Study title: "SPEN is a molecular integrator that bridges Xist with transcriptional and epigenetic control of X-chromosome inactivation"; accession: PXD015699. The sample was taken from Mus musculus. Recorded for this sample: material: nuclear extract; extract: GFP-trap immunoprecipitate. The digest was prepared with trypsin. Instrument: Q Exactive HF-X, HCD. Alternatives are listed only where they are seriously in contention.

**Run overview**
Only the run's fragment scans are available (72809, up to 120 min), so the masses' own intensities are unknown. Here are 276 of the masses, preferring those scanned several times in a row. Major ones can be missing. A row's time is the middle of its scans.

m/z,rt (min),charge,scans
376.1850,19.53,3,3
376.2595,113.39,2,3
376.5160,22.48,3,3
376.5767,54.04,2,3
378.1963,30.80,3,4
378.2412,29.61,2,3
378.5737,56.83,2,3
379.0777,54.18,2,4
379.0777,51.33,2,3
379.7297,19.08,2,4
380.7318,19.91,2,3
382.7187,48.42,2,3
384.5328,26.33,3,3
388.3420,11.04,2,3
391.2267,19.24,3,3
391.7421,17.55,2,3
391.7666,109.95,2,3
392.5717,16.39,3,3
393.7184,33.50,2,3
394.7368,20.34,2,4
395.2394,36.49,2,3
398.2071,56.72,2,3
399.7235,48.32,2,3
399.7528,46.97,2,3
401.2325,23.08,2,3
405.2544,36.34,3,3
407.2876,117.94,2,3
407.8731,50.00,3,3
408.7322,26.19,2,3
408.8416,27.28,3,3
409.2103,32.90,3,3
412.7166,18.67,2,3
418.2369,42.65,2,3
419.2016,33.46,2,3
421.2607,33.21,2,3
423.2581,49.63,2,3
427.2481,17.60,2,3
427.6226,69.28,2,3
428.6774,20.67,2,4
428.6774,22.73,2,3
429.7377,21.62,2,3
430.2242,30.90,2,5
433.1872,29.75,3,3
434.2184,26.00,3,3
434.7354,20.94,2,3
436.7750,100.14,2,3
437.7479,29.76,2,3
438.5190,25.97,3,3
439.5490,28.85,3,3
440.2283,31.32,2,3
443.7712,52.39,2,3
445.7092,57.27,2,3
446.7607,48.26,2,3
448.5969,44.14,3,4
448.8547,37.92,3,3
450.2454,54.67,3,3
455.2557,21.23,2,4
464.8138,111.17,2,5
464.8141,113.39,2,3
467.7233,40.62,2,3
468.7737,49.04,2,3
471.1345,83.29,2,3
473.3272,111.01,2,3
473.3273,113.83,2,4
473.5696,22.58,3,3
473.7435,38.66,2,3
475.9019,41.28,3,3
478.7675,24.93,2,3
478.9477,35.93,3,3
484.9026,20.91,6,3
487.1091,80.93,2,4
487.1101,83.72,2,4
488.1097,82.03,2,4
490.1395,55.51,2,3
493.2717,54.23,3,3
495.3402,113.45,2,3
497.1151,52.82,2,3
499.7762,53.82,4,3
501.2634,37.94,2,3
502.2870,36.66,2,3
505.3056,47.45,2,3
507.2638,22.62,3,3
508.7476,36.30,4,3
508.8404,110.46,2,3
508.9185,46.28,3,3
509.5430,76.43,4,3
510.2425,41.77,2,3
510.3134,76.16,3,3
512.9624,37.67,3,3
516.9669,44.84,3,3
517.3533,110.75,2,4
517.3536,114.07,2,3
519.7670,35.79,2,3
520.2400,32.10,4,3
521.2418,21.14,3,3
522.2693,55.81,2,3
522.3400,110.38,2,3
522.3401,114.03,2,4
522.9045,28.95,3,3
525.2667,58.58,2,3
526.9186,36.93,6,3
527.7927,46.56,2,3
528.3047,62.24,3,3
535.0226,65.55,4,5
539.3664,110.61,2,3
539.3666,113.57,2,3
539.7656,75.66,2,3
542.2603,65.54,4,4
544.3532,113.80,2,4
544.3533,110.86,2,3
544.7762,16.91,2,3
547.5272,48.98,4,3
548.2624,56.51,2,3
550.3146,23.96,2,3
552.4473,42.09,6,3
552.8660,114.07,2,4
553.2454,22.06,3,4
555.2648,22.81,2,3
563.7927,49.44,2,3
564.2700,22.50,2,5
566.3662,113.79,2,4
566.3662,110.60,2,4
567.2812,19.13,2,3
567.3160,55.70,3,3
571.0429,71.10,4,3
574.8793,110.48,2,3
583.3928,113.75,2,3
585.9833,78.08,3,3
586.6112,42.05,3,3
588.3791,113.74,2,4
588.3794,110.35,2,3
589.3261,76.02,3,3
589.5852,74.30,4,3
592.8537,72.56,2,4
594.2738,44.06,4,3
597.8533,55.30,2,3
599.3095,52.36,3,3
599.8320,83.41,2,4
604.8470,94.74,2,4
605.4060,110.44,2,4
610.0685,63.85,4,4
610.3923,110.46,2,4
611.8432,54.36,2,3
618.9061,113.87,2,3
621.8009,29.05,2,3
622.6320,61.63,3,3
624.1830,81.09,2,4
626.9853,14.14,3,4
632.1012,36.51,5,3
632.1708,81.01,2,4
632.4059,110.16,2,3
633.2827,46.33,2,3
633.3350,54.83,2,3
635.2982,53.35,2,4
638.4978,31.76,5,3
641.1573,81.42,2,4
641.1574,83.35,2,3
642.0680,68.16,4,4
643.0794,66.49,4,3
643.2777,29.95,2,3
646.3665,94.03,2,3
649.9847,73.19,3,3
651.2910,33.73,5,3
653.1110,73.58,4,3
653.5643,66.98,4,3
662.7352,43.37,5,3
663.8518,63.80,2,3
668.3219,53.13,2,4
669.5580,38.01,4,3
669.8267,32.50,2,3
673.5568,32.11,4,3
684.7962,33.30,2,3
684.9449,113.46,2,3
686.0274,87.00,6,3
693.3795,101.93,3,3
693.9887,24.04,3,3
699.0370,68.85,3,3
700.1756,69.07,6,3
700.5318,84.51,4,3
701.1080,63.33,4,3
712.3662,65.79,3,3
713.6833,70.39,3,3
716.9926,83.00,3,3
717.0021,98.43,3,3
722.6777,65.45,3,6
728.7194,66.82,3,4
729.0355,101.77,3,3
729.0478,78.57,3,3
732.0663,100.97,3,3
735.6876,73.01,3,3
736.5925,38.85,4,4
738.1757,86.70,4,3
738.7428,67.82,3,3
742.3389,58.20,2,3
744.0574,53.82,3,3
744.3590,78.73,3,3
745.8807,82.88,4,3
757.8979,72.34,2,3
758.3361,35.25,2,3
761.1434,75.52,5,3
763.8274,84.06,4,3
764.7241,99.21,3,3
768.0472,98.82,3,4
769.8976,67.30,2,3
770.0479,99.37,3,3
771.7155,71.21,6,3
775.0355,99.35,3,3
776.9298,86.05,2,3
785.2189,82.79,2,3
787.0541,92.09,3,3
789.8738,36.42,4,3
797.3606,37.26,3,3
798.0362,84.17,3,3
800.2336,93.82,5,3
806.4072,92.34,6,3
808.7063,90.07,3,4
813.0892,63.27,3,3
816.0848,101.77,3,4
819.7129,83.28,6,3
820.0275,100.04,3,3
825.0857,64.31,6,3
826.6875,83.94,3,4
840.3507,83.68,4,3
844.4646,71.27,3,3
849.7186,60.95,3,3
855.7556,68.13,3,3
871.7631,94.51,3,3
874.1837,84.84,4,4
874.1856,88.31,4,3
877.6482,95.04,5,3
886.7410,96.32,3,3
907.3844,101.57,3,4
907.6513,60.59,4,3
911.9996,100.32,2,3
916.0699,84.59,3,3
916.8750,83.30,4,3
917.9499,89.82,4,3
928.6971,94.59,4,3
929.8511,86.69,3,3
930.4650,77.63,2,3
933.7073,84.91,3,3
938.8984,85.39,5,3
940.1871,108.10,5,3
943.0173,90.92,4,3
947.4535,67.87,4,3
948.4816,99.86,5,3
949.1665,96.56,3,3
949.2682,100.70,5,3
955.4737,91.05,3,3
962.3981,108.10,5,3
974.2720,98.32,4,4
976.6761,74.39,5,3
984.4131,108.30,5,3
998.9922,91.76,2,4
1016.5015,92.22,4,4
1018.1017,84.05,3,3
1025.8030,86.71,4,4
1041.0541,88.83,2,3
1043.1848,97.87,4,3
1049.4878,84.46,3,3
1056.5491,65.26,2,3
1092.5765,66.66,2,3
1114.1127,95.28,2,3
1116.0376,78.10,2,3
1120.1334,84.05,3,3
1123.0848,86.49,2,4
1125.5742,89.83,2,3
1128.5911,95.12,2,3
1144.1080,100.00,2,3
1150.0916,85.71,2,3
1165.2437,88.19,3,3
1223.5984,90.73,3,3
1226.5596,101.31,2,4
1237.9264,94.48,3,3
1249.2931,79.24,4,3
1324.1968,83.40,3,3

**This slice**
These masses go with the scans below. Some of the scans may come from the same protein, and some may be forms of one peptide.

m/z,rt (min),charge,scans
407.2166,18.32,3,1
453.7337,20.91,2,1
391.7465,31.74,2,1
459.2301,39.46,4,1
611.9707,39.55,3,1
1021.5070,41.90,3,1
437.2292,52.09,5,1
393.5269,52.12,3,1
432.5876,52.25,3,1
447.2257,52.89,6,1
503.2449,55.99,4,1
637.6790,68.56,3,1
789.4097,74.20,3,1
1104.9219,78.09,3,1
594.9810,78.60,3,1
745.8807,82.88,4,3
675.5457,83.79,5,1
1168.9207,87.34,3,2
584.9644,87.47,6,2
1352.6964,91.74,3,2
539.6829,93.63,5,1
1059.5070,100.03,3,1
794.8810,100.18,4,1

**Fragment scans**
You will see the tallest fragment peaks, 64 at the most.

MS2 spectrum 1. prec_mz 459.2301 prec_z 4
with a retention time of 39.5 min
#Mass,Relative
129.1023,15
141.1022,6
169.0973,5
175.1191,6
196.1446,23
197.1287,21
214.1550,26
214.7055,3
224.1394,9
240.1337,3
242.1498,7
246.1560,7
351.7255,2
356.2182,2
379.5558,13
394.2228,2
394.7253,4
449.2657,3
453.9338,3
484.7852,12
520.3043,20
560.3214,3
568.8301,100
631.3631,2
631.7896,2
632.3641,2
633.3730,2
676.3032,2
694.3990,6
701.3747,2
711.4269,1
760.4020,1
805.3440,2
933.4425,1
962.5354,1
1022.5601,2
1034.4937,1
Rank 1: IQAMKPMTKEEWDAR
Estimated confidence: very strong, 99%
From: ADP-ribosylation factor-like protein 6-interacting protein 4 (Arl6ip4, Q9JM93)
Explained peaks:
y1 175.1191
a2 214.1550
b2-H2O 224.1394
b2 242.1498
y2 246.1560
y10²⁺ 631.7896
y5 676.3032
y6 805.3440
y7 933.4425
y8 1034.4937

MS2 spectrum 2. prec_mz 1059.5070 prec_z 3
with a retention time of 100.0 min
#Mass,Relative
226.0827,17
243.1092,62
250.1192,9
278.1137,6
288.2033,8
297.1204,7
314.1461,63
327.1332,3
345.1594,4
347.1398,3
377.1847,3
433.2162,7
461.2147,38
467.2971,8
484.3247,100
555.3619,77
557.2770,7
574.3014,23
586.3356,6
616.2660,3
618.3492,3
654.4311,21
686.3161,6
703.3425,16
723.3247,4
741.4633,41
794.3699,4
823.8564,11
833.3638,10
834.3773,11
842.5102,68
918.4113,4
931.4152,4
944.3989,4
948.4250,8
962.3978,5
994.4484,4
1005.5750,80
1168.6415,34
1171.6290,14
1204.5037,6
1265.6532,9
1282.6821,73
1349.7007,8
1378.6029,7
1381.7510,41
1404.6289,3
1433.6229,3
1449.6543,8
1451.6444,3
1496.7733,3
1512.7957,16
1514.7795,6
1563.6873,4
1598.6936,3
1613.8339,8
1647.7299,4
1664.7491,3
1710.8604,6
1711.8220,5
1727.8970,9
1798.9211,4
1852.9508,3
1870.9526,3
Rank 1: NQAFIEMNTEEAANTMVNYYTSVAPVLR
Estimated confidence: very strong, 99%
From: Polypyrimidine tract-binding protein 1 (Ptbp1, P17225)
Explained peaks:
b2-NH3 226.0827
b2 243.1092
internal NY-CO 250.1192
internal NY 278.1137
y2 288.2033
b3-NH3 297.1204
b3 314.1461
internal YY 327.1332
internal MVN 345.1594
internal MNT 347.1398
internal VNY 377.1847
b4 461.2147
y4-NH3 467.2971
y4 484.3247
y5 555.3619
b5-NH3 557.2770
b5 574.3014
y6 654.4311
b6-NH3 686.3161
b6 703.3425
y7 741.4633
b7 834.3773
y8 842.5102
b8 948.4250
y9 1005.5750
y10 1168.6415
y11-NH3 1265.6532
y11 1282.6821
b12 1378.6029
y12 1381.7510
y13 1512.7957
b14 1563.6873
y14 1613.8339
y15-NH3 1710.8604
y15 1727.8970
y16 1798.9211

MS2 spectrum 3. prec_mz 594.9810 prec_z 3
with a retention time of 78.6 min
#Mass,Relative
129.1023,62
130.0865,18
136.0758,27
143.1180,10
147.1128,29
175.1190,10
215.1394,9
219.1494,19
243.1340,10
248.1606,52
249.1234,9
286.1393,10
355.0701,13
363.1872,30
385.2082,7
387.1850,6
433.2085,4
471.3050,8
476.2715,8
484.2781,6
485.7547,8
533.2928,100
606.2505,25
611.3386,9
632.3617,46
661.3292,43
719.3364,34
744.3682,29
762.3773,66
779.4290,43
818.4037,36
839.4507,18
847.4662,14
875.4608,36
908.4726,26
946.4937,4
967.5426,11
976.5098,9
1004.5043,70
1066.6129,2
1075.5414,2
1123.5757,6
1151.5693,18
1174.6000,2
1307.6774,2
Rank 1: LRFEDTLEFVGIDTK
Estimated confidence: very strong, 99%
From: Cullin-4B (Cul4b, A2A432)
Explained peaks:
y1-H2O 129.1023
y1-NH3 130.0865
y1 147.1128
internal TL 215.1394
internal LE 243.1340
y2 248.1606
internal GID 286.1393
y3 363.1872
internal VGID 385.2082
internal GIDT 387.1850
internal EFVG 433.2085
y4 476.2715
y5 533.2928
y6 632.3617
b5 661.3292
b6-H2O 744.3682
b6 762.3773
y7 779.4290
a7 847.4662
b7 875.4608
y8 908.4726
a8 976.5098
b8 1004.5043
a9 1123.5757
b9 1151.5693

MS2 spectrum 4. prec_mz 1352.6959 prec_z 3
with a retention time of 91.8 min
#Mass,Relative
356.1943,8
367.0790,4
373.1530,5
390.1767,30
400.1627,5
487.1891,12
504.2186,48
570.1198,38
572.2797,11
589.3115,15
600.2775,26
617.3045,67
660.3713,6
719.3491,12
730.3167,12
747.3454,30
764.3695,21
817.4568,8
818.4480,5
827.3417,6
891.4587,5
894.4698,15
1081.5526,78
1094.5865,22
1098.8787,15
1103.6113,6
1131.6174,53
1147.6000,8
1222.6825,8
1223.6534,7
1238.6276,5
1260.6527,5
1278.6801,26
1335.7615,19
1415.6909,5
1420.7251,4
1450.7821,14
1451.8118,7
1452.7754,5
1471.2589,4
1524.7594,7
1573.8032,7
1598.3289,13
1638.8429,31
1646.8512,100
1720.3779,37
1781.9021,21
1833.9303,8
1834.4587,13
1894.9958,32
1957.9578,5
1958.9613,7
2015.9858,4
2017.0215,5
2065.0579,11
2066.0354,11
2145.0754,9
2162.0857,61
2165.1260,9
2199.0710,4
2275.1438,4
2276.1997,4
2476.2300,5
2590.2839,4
Rank 1: NFQNIFPPSATLHLSNIPPSVSEDDLKSLFSSNGGVVK
Estimated confidence: strong, 90%
From: Polypyrimidine tract-binding protein 1 (Ptbp1, P17225)
Explained peaks:
internal QNI 356.1943
b3-NH3 373.1530
b3 390.1767
b4-NH3 487.1891
b4 504.2186
a5 589.3115
b5-NH3 600.2775
b5 617.3045
y7 660.3713
b6-NH3 747.3454
b6 764.3695
b16²⁺ 891.4587
y9 894.4698
y21²⁺ 1081.5526
y11 1094.5865
y12 1222.6825
y24²⁺ 1238.6276
y13 1335.7615
y14 1450.7821
y31²⁺ 1598.3289
y32²⁺ 1646.8512
y33²⁺ 1720.3779
b16 1781.9021
y35²⁺ 1833.9303
b17 1894.9958
y20 2065.0579
y21-NH3 2145.0754
y21 2162.0857
b21 2275.1438
y24 2476.2300

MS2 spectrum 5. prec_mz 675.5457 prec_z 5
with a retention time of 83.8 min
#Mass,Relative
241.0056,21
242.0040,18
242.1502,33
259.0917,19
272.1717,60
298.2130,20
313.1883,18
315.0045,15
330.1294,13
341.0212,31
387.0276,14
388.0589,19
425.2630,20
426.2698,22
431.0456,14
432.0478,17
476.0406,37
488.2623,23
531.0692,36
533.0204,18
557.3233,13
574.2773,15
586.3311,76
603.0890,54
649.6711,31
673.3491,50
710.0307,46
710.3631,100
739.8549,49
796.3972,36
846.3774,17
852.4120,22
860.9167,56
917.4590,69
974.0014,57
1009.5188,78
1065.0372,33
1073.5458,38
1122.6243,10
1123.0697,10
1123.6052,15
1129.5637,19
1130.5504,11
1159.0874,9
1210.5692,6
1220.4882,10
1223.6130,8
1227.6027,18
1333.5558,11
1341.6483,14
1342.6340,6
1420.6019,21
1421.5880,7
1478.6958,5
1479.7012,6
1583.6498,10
Rank 1: ALIQMGSVEEAVQALIELHNHDLGENHHLR
Estimated confidence: strong, 90%
From: Polypyrimidine tract-binding protein 1 (Ptbp1, P17225)
Explained peaks:
internal IQ 242.1502
internal EE 259.0917
b3 298.2130
internal QAL 313.1883
internal EEA 330.1294
y3 425.2630
b4 426.2698
y8²⁺ 488.2623
y14³⁺ 574.2773
y16³⁺ 649.6711
y17³⁺ 673.3491
y12²⁺ 739.8549
y13²⁺ 796.3972
y14-NH3²⁺ 852.4120
y14²⁺ 860.9167
y15²⁺ 917.4590
y16²⁺ 974.0014
y17²⁺ 1009.5188
y18²⁺ 1073.5458
y19²⁺ 1123.0697
b11 1129.5637
y10-NH3 1210.5692
y10 1227.6027
y11 1341.6483
y12 1478.6958
y12+i 1479.7012

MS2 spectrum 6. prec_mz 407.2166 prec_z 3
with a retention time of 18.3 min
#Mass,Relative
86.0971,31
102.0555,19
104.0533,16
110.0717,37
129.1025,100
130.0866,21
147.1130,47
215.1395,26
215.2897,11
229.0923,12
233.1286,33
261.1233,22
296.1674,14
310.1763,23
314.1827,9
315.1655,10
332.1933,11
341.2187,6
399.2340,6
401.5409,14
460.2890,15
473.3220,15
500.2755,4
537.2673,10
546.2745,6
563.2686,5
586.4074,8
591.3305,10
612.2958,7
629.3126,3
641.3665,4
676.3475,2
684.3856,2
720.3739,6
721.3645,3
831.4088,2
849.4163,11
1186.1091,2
Rank 1: KEIEEMKQGK
Estimated confidence: very strong, 99%
From: Probable ATP-dependent RNA helicase DDX46 (Ddx46, Q569Z5)
Explained peaks:
imm L/I 86.0971
imm E 102.0555
imm M 104.0533
y1-H2O 129.1025
y1-NH3 130.0866
y1 147.1130
y5²⁺ 296.1674
y3-H2O 314.1827
b5²⁺ 315.1655
y3 332.1933
p-NH3³⁺ 401.5409
y4 460.2890
b4 500.2755
b9²⁺ 537.2673
y9²⁺ 546.2745
y5 591.3305
b5-NH3 612.2958
b5 629.3126
y6 720.3739
y7-H2O 831.4088
y7 849.4163

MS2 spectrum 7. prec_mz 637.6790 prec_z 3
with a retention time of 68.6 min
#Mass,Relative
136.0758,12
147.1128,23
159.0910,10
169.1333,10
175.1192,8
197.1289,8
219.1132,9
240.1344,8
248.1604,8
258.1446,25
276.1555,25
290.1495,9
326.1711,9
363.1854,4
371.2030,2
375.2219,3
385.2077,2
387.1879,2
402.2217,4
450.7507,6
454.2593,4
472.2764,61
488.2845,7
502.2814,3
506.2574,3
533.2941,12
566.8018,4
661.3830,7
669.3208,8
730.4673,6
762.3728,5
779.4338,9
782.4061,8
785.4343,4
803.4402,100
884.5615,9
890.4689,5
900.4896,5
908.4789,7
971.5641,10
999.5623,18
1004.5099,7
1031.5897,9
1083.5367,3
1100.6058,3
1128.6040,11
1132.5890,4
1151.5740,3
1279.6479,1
Relative to scan 3, this peptide measures about 128.09 Da heavier. Recurring here: scan 3's y1, y2, y3, y5, y7 and y8. Shifted by that mass: that scan's b6 to 890.4689 (b7 here), b8 to 1132.5890 (b9 here), b9 to 1279.6479 (b10 here).
Rank 1: KLRFEDTLEFVGIDTK
Estimated confidence: very strong, 99%
From: Cullin-4B (Cul4b, A2A432)
Explained peaks:
y1 147.1128
y2 248.1604
y5-H2O²⁺ 258.1446
y3 363.1854
internal VGID 385.2077
internal GIDT 387.1879
b8²⁺ 502.2814
y5 533.2941
b9²⁺ 566.8018
y7 779.4338
b7 890.4689
y8 908.4789
y9-NH3 1004.5099
b9 1132.5890
b10 1279.6479

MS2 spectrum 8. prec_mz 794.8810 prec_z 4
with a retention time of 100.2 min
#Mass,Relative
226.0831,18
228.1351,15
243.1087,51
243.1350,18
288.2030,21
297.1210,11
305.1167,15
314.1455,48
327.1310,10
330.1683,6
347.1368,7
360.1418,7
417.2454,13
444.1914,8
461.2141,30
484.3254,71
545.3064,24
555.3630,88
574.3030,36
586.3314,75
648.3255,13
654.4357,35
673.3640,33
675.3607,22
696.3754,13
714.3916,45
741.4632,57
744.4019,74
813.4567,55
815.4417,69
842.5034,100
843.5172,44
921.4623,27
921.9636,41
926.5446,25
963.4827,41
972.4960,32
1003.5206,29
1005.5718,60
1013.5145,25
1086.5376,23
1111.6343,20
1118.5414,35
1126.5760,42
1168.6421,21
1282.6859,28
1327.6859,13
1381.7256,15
Same neutral mass as scan 2, at another charge and at about the same time. The peaks in common include scan 2's y4, y5, y6, y7, y8, y9, y10 and y11.
Rank 1: NQAFIEMNTEEAANTMVNYYTSVAPVLR
Estimated confidence: very strong, 99%
From: Polypyrimidine tract-binding protein 1 (Ptbp1, P17225)
Explained peaks:
b2-NH3 226.0831
b2 243.1087
internal IE 243.1350
y2 288.2030
b3-NH3 297.1210
b3 314.1455
internal MNT 347.1368
internal TEE 360.1418
b4-NH3 444.1914
b4 461.2141
y4 484.3254
y5 555.3630
b5 574.3030
y6 654.4357
y7 741.4632
y8 842.5034
y9 1005.5718
y10 1168.6421
y11 1282.6859

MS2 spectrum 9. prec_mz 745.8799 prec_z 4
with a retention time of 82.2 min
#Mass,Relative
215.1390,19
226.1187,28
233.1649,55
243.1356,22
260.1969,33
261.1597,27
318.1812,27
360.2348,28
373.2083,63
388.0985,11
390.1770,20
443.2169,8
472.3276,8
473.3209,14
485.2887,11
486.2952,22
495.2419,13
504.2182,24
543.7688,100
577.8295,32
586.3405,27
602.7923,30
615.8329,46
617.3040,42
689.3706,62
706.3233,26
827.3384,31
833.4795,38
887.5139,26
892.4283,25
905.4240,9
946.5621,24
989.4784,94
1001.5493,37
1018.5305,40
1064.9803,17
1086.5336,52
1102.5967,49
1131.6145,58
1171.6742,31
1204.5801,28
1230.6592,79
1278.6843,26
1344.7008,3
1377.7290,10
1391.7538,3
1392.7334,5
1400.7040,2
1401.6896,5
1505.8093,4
Against scan 4, the neutral mass is about 1075.58 Da lighter. Shared peaks include scan 4's b3, b4 and b5. Shifted by that mass, divided by the ion's charge: that scan's y20 to 989.4784 (y9 here), y21 to 1086.5336 (y10 here), y21²⁺ to 543.7688 (y10²⁺ here).
Rank 1: NFQNIFPPSATLHLSNIPPSVSEDDLK
Estimated confidence: strong, 90%
From: Polypyrimidine tract-binding protein 1 (Ptbp1, P17225)
Explained peaks:
y2 260.1969
internal SATL 373.2083
b3 390.1770
y9²⁺ 495.2419
b4 504.2182
y10²⁺ 543.7688
b5 617.3040
y6 706.3233
y8 892.4283
y9 989.4784
y10 1086.5336
y13 1400.7040

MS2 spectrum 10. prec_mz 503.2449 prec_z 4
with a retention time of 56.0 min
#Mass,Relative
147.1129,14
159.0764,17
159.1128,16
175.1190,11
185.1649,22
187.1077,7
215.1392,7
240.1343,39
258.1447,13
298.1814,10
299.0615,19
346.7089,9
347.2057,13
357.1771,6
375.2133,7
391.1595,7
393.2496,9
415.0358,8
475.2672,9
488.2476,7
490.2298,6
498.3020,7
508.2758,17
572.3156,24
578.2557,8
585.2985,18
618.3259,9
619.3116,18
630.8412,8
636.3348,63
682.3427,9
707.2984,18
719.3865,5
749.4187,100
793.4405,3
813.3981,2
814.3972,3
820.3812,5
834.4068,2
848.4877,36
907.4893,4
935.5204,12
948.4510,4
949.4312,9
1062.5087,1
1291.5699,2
Rank 1: RYEEELEINDFPQTAR
Estimated confidence: very strong, 99%
From: Probable ATP-dependent RNA helicase DDX46 (Ddx46, Q569Z5)
Explained peaks:
y1 175.1190
y3 347.2057
y4 475.2672
y5 572.3156
b4 578.2557
b5 707.2984
y6 719.3865
b6 820.3812
y7 834.4068
y8 948.4510
b7 949.4312
b8 1062.5087
b10 1291.5699
Probably mixed in: ASVIQDFVK, 2+, precursor 503.78. Ions: y1 147.1129, b2 159.0764, b3 258.1447, y3 393.2496, y4 508.2758, y5 636.3348, y6 749.4187, y7 848.4877, y8 935.5204

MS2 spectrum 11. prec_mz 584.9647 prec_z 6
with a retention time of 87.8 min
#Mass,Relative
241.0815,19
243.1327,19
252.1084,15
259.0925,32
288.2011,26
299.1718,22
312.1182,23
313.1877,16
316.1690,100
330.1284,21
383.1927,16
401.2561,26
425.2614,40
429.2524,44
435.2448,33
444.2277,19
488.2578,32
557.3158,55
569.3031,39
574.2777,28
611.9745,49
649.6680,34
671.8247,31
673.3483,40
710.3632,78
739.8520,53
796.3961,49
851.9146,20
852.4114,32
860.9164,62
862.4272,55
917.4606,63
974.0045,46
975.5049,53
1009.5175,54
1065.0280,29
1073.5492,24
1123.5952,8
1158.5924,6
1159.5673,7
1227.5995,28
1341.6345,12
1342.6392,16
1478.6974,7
Compared with scan 5, this peptide measures about 131.05 Da heavier. Shared peaks include scan 5's y14²⁺, y14³⁺, y15²⁺, y16²⁺, y16³⁺, y17²⁺, y17³⁺ and y18²⁺. Shifted by that mass: scan 5's b4 to 557.3158 (b5 here).
Rank 1: MALIQMGSVEEAVQALIELHNHDLGENHHLR
Estimated confidence: very strong, 99%
From: Polypyrimidine tract-binding protein 1 (Ptbp1, P17225)
Explained peaks:
internal EE-H2O 241.0815
internal IE 243.1327
internal HN 252.1084
internal EE 259.0925
y2 288.2011
internal AVQ 299.1718
internal EEA-H2O 312.1182
internal QAL 313.1877
b3 316.1690
internal EEA 330.1284
a4 401.2561
y3 425.2614
b4 429.2524
y8²⁺ 488.2578
b5 557.3158
y14³⁺ 574.2777
y15³⁺ 611.9745
y16³⁺ 649.6680
y17³⁺ 673.3483
y12²⁺ 739.8520
y13²⁺ 796.3961
y14-H2O²⁺ 851.9146
y14-NH3²⁺ 852.4114
y14²⁺ 860.9164
y7 862.4272
y15²⁺ 917.4606
y16²⁺ 974.0045
y8 975.5049
y17²⁺ 1009.5175
y18-NH3²⁺ 1065.0280
y18²⁺ 1073.5492
y20²⁺ 1158.5924
y10 1227.5995
y11 1341.6345
b13-NH3 1342.6392
y12 1478.6974

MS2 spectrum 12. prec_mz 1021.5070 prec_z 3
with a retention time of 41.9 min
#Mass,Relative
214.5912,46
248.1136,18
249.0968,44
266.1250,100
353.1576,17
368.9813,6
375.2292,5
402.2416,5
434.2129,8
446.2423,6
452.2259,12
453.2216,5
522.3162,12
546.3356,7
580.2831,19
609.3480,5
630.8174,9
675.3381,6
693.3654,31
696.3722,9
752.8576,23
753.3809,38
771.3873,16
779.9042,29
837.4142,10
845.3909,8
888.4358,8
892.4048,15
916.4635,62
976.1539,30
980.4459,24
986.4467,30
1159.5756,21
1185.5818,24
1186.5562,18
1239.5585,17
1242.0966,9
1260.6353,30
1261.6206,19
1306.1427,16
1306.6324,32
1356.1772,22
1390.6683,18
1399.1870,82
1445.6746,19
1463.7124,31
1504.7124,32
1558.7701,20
Rank 1: HQSVQLPREGQEDQGLTKDYGSSPLHR
Estimated confidence: very strong, 99%
From: Polypyrimidine tract-binding protein 1 (Ptbp1, P17225)
Explained peaks:
b2-H2O 248.1136
b2-NH3 249.0968
b2 266.1250
b3 353.1576
b4-H2O 434.2129
b4 452.2259
y4 522.3162
b5 580.2831
y5 609.3480
b11²⁺ 630.8174
b6 693.3654
y6 696.3722
b13²⁺ 752.8576
y14-NH3²⁺ 771.3873
y14²⁺ 779.9042
y15²⁺ 837.4142
b15²⁺ 845.3909
y8 916.4635
y10 1159.5756
y21²⁺ 1185.5818
y22²⁺ 1242.0966
b11 1260.6353
y23²⁺ 1306.1427
y25-NH3²⁺ 1390.6683
y25²⁺ 1399.1870
b13 1504.7124
y14 1558.7701

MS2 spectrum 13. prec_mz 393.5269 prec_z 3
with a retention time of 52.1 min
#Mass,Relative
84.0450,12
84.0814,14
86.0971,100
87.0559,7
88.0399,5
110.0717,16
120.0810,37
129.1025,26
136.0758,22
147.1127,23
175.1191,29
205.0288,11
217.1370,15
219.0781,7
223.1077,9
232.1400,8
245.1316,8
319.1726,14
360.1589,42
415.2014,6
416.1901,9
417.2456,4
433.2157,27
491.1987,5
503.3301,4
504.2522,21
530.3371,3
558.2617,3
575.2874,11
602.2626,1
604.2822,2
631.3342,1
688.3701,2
Rank 1: MIDMLAANSGR
Estimated confidence: very strong, 99%
From: Probable ATP-dependent RNA helicase DDX46 (Ddx46, Q569Z5)
Explained peaks:
imm L/I 86.0971
imm N 87.0559
imm D 88.0399
y1 175.1191
a2 217.1370
y2 232.1400
b2 245.1316
y3 319.1726
b3 360.1589
y4-H2O 415.2014
y4-NH3 416.1901
y4 433.2157
b4 491.1987
y5 504.2522
y6-NH3 558.2617
y6 575.2874
b5 604.2822
y7 688.3701

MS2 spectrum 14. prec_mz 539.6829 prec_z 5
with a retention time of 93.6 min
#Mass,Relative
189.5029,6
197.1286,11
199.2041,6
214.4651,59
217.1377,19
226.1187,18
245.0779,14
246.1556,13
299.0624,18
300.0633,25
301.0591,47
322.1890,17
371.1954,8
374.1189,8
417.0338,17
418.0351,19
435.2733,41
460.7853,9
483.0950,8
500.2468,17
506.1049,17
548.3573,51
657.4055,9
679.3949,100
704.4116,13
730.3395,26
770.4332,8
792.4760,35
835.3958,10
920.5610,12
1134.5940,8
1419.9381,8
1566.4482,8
Rank 1: AGNKEATDEELEKMLDKIMIIFR
Estimated confidence: strong, 90%
From: Cullin-4B (Cul4b, A2A432)
Explained peaks:
internal DE 245.0779
y2 322.1890
internal DEE 374.1189
y3 435.2733
y7²⁺ 460.7853
b5 500.2468
y4 548.3573
y5 679.3949
y11²⁺ 704.4116
y6 792.4760
y7 920.5610

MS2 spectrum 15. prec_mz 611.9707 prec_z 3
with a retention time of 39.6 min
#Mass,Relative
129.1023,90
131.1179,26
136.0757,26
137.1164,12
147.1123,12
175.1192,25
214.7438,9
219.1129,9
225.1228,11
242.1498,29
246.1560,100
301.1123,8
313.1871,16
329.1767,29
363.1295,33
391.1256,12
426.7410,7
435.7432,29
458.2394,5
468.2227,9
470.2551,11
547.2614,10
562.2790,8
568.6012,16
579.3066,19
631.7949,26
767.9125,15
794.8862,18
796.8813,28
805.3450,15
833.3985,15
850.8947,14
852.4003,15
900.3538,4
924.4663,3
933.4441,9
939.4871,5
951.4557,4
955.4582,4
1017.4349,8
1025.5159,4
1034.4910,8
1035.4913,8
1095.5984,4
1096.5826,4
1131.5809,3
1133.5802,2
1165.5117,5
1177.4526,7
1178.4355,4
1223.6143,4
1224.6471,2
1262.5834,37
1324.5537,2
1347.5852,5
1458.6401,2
Same neutral mass as scan 1, in a different charge state and at about the same time. The peaks in common include scan 1's b2, y1, y2, y6, y7, y8 and y10²⁺.
Rank 1: IQAMKPMTKEEWDAR
Estimated confidence: very strong, 99%
From: ADP-ribosylation factor-like protein 6-interacting protein 4 (Arl6ip4, Q9JM93)
Explained peaks:
y1 175.1192
b2-NH3 225.1228
b2 242.1498
y2 246.1560
b3 313.1871
internal KPMT 458.2394
y4 547.2614
y10²⁺ 631.7949
b13²⁺ 794.8862
y13²⁺ 796.8813
y6 805.3450
y14-NH3²⁺ 852.4003
y7 933.4441
y8 1034.4910
y8+i 1035.4913
y10 1262.5834

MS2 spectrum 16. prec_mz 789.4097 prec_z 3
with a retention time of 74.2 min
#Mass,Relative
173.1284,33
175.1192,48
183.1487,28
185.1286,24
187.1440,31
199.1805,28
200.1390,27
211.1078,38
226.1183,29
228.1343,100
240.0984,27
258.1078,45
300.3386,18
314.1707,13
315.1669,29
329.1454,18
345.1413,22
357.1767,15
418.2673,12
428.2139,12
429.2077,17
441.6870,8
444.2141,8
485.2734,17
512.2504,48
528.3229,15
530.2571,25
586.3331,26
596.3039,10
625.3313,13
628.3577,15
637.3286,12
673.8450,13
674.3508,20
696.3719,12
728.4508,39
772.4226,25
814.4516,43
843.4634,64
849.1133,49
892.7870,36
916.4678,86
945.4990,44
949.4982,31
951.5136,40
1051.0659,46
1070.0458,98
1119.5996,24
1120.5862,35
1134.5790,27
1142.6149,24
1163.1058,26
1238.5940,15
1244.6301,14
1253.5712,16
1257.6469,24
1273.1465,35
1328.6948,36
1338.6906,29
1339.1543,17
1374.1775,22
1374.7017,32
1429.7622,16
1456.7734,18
Rank 1: VQSYFDGIKADWLDSIRPQK
Estimated confidence: strong, 90%
From: Presenilin-associated rhomboid-like protein, mitochondrial (Parl, Q5XJY4)
Explained peaks:
a2 200.1390
b2-NH3 211.1078
b2 228.1343
b3 315.1669
y4 528.3229
y6 728.4508
y7 843.4634
y18²⁺ 1070.0458
y9 1142.6149
y10 1257.6469
y11 1328.6948
y12 1456.7734

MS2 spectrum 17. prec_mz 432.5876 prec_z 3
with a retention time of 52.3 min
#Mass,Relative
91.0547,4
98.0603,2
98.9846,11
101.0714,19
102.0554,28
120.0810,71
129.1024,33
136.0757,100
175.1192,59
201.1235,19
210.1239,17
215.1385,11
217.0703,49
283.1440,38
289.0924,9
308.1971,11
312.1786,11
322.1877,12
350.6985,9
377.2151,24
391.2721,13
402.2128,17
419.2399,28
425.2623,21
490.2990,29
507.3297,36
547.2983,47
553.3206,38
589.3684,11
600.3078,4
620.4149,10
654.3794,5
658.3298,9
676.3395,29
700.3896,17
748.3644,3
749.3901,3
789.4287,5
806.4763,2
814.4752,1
Rank 1: KAPPLLEGAPFR
Estimated confidence: very strong, 99%
From: Transcription initiation factor TFIID subunit 6 (Taf6, Q62311)
Explained peaks:
imm E 102.0554
imm F 120.0810
y1 175.1192
y3²⁺ 210.1239
internal PPL 308.1971
y2 322.1877
b4-NH3 377.2151
y3-NH3 402.2128
y3 419.2399
b5-NH3 490.2990
b5 507.3297
y5 547.2983
b6 620.4149
y6-H2O 658.3298
y6 676.3395
y7 789.4287
b8 806.4763

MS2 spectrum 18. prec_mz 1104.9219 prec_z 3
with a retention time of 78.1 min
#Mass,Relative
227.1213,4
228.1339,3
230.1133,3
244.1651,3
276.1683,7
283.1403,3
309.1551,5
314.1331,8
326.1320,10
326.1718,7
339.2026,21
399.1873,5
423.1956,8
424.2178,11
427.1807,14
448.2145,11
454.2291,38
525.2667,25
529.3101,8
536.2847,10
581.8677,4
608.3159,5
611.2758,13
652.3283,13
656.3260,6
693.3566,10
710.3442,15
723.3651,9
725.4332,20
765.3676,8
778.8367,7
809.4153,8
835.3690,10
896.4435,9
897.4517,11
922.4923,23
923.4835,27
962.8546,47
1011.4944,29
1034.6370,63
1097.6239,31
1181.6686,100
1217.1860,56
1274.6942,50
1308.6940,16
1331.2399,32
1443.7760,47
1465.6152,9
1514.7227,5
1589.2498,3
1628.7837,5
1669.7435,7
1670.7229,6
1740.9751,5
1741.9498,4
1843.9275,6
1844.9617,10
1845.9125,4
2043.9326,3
Rank 1: [+42.0106]-ADPTPQLDAPAPQEVSSEFKKPVLPVPSAVR
Estimated confidence: strong, 90%
From: Solute carrier family 4 (anion exchanger), member 1, adaptor protein (Slc4a1ap, E9PX68)
Explained peaks:
internal DPT 314.1331
b3 326.1320
internal PQL 339.2026
a4 399.1873
internal PTPQ 424.2178
b4 427.1807
internal PQLD 454.2291
internal PQLDA 525.2667
y5 529.3101
y11²⁺ 581.8677
internal PTPQLD 652.3283
y7 725.4332
b7 765.3676
y10 1034.6370
y20²⁺ 1097.6239
y22²⁺ 1181.6686
y23²⁺ 1217.1860
y24²⁺ 1274.6942
y25²⁺ 1331.2399
y27²⁺ 1443.7760
y16 1740.9751

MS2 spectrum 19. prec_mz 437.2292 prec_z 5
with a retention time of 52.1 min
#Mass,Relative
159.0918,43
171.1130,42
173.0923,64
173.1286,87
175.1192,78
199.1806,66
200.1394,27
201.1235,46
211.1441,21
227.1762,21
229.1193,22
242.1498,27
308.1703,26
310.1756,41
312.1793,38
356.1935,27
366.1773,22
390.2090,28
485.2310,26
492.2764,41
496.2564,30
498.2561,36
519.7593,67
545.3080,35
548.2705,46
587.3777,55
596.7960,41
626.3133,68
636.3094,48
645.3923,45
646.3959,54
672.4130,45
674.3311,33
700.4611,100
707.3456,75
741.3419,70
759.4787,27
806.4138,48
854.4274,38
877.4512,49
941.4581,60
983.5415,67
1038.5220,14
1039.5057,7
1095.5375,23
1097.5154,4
Rank 1: AVAVHQAEALPGPSLDQWHR
Estimated confidence: very strong, 99%
From: ADP-ribosylation factor-like protein 6-interacting protein 4 (Arl6ip4, Q9JM93)
Explained peaks:
imm W 159.0918
b2 171.1130
y1 175.1192
b3 242.1498
internal AVH 308.1703
y2 312.1793
y3 498.2561
y8²⁺ 519.7593
y9²⁺ 548.2705
y10²⁺ 596.7960
y4 626.3133
y5 741.3419
b8 806.4138
y6 854.4274
b9 877.4512
y7 941.4581
y9 1095.5375

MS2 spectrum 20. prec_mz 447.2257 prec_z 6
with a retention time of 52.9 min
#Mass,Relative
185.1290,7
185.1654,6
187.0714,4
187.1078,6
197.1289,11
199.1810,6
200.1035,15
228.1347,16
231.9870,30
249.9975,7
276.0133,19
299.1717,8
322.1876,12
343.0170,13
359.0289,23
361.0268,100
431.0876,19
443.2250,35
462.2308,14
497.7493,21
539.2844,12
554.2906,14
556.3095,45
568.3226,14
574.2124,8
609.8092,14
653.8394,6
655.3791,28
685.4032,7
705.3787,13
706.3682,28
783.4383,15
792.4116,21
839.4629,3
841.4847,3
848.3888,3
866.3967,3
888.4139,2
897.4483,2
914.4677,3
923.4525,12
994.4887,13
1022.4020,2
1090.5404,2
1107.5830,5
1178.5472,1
Rank 1: KENALVQMADGSQAQLAMSHLNGHK
Estimated confidence: very strong, 99%
From: Polypyrimidine tract-binding protein 1 (Ptbp1, P17225)
Explained peaks:
internal AL 185.1290
internal AD 187.0714
internal QA 200.1035
internal VQ 228.1347
internal NAL 299.1717
b4 443.2250
y8²⁺ 462.2308
y9²⁺ 497.7493
b5-NH3 539.2844
y10²⁺ 554.2906
b5 556.3095
y5 568.3226
y11-NH3²⁺ 609.8092
y12²⁺ 653.8394
b6 655.3791
y6 705.3787
b7 783.4383
y7 792.4116
b8-NH3 897.4483
b8 914.4677
y8 923.4525
y9 994.4887
y10-NH3 1090.5404
y10 1107.5830

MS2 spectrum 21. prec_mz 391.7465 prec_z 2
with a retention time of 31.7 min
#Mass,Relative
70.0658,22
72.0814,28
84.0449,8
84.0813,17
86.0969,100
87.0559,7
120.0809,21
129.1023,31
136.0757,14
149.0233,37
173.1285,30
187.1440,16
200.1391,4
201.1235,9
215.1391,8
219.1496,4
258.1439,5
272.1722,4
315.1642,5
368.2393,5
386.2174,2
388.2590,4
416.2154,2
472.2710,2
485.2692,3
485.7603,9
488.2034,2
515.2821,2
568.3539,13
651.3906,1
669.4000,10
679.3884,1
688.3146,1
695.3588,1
Rank 1: LTSLNVK[+8.0142]
Estimated confidence: weak, 40%
From: Polypyrimidine tract-binding protein 1 (Ptbp1, P17225) (or a close relative), if the peptide is right
Explained peaks:
imm V 72.0814
imm L/I 86.0969
imm N 87.0559
internal SL-CO 173.1285
a2 187.1440
internal SL 201.1235
b2 215.1391
internal SLN 315.1642
y3 368.2393
internal TSLN 416.2154
y5 568.3539
y6-H2O 651.3906
y6 669.4000

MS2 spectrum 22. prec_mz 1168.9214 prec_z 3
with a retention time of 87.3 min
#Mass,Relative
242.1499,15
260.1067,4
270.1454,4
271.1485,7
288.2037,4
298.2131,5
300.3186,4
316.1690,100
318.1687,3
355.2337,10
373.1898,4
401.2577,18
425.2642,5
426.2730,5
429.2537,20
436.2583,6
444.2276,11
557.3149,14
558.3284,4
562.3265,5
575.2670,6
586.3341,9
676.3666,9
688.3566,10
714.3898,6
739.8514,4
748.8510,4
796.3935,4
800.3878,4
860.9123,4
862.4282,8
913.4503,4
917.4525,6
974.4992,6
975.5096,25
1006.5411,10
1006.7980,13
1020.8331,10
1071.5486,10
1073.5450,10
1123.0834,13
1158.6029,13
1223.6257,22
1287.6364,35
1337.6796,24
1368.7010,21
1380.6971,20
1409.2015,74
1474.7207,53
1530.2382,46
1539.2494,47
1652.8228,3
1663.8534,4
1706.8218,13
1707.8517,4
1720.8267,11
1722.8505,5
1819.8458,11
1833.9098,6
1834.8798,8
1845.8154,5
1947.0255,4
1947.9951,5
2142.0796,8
Same neutral mass as scan 11, at another charge. The peaks in common include that scan's y7, y8, y12²⁺, y13²⁺, y14²⁺, y15²⁺, y18²⁺ and y20²⁺.
Rank 1: MALIQMGSVEEAVQALIELHNHDLGENHHLR
Estimated confidence: very strong, 99%
From: Polypyrimidine tract-binding protein 1 (Ptbp1, P17225)
Explained peaks:
internal IQ 242.1499
internal QM 260.1067
y2 288.2037
internal ALI 298.2131
b3 316.1690
internal LIQ 355.2337
internal IQM 373.1898
a4 401.2577
y3 425.2642
internal ALIQ 426.2730
b4 429.2537
b5 557.3149
y4 562.3265
y5 676.3666
b6 688.3566
y12²⁺ 739.8514
y13²⁺ 796.3935
y14²⁺ 860.9123
y7 862.4282
b9-H2O 913.4503
y15²⁺ 917.4525
y8 975.5096
y18²⁺ 1073.5450
y19²⁺ 1123.0834
y20²⁺ 1158.6029
y22²⁺ 1287.6364
y24²⁺ 1380.6971
y25²⁺ 1409.2015
y26²⁺ 1474.7207
y27-NH3²⁺ 1530.2382
y14 1720.8267
y15 1833.9098
y16 1947.0255

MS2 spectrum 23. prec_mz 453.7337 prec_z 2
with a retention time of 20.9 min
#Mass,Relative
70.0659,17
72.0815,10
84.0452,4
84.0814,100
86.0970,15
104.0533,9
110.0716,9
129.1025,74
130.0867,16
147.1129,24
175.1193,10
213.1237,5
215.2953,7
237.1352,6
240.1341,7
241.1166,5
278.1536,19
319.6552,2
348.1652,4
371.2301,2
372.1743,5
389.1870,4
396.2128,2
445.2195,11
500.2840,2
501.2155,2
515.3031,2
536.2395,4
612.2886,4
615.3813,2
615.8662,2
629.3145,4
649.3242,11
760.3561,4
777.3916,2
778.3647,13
Relative to scan 6, this peptide measures about 313.18 Da lighter. Recurring here: scan 6's b5 and y1. Shifted by that mass: that scan's y5 to 278.1536 (y2 here), y7 to 536.2395 (y4 here).
Rank 1: KEIEEMK
Estimated confidence: very strong, 99%
From: Probable ATP-dependent RNA helicase DDX46 (Ddx46, Q569Z5) (or a close relative)
Explained peaks:
imm E-H2O 84.0452
imm K-NH3 84.0814
imm L/I 86.0970
imm M 104.0533
y1-H2O 129.1025
y1-NH3 130.0867
y1 147.1129
b2-H2O 240.1341
b2-NH3 241.1166
y2 278.1536
b3 371.2301
internal EIE 372.1743
y3-H2O 389.1870
p-NH3²⁺ 445.2195
y4 536.2395
b5-NH3 612.2886
b5 629.3145
y5 649.3242
b6 760.3561
y6 778.3647

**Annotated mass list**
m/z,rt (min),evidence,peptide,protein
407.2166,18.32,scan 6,KEIEEMKQGK,Ddx46
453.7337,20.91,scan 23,KEIEEMK,Ddx46 (or a close relative)
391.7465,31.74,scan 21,LTSLNVK[+8.0142] (only a guess),"Ptbp1 (or a close relative), if the peptide is right"
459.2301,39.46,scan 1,IQAMKPMTKEEWDAR,Arl6ip4
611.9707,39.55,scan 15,IQAMKPMTKEEWDAR,Arl6ip4
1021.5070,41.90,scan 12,HQSVQLPREGQEDQGLTKDYGSSPLHR,Ptbp1
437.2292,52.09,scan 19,AVAVHQAEALPGPSLDQWHR,Arl6ip4
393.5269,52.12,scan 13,MIDMLAANSGR,Ddx46
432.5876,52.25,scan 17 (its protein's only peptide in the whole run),KAPPLLEGAPFR,Taf6 (rests on one peptide)
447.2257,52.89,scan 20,KENALVQMADGSQAQLAMSHLNGHK,Ptbp1
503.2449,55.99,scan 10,RYEEELEINDFPQTAR,Ddx46
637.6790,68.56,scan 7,KLRFEDTLEFVGIDTK,Cul4b
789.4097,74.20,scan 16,VQSYFDGIKADWLDSIRPQK,Parl
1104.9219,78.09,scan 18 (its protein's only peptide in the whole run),[+42.0106]-ADPTPQLDAPAPQEVSSEFKKPVLPVPSAVR,Slc4a1ap (rests on one peptide)
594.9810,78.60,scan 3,LRFEDTLEFVGIDTK,Cul4b
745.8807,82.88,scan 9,NFQNIFPPSATLHLSNIPPSVSEDDLK,Ptbp1
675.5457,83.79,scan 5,ALIQMGSVEEAVQALIELHNHDLGENHHLR,Ptbp1
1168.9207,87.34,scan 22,MALIQMGSVEEAVQALIELHNHDLGENHHLR,Ptbp1
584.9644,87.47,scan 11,MALIQMGSVEEAVQALIELHNHDLGENHHLR,Ptbp1
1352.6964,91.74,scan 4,NFQNIFPPSATLHLSNIPPSVSEDDLKSLFSSNGGVVK,Ptbp1
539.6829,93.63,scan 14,AGNKEATDEELEKMLDKIMIIFR,Cul4b
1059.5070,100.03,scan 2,NQAFIEMNTEEAANTMVNYYTSVAPVLR,Ptbp1
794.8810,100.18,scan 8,NQAFIEMNTEEAANTMVNYYTSVAPVLR,Ptbp1

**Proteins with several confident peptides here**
- Scans 1, 15 and 19: 2 peptides of ADP-ribosylation factor-like protein 6-interacting protein 4 (Arl6ip4, Q9JM93). These scans cover residues 120-139 and 158-172 of its 229 residues.
- Scans 2, 4, 5, 8, 9, 11, 12, 20 and 22: 7 peptides of Polypyrimidine tract-binding protein 1 (Ptbp1, P17225). These scans cover residues 94-121, 398-422, 435-461, 469-506 and 517-547 of its 555 residues. Scan 21 may belong here too.
- Scans 3, 7 and 14: 3 peptides of Cullin-4B (Cul4b, A2A432). These scans cover residues 172-187 and 630-652 of its 970 residues.
- Scans 6, 10, 13 and 23: 4 peptides of Probable ATP-dependent RNA helicase DDX46 (Ddx46, Q569Z5). These scans cover residues 187-196, 506-516 and 932-947 of its 1032 residues. 1 of the peptides could also come from a close relative.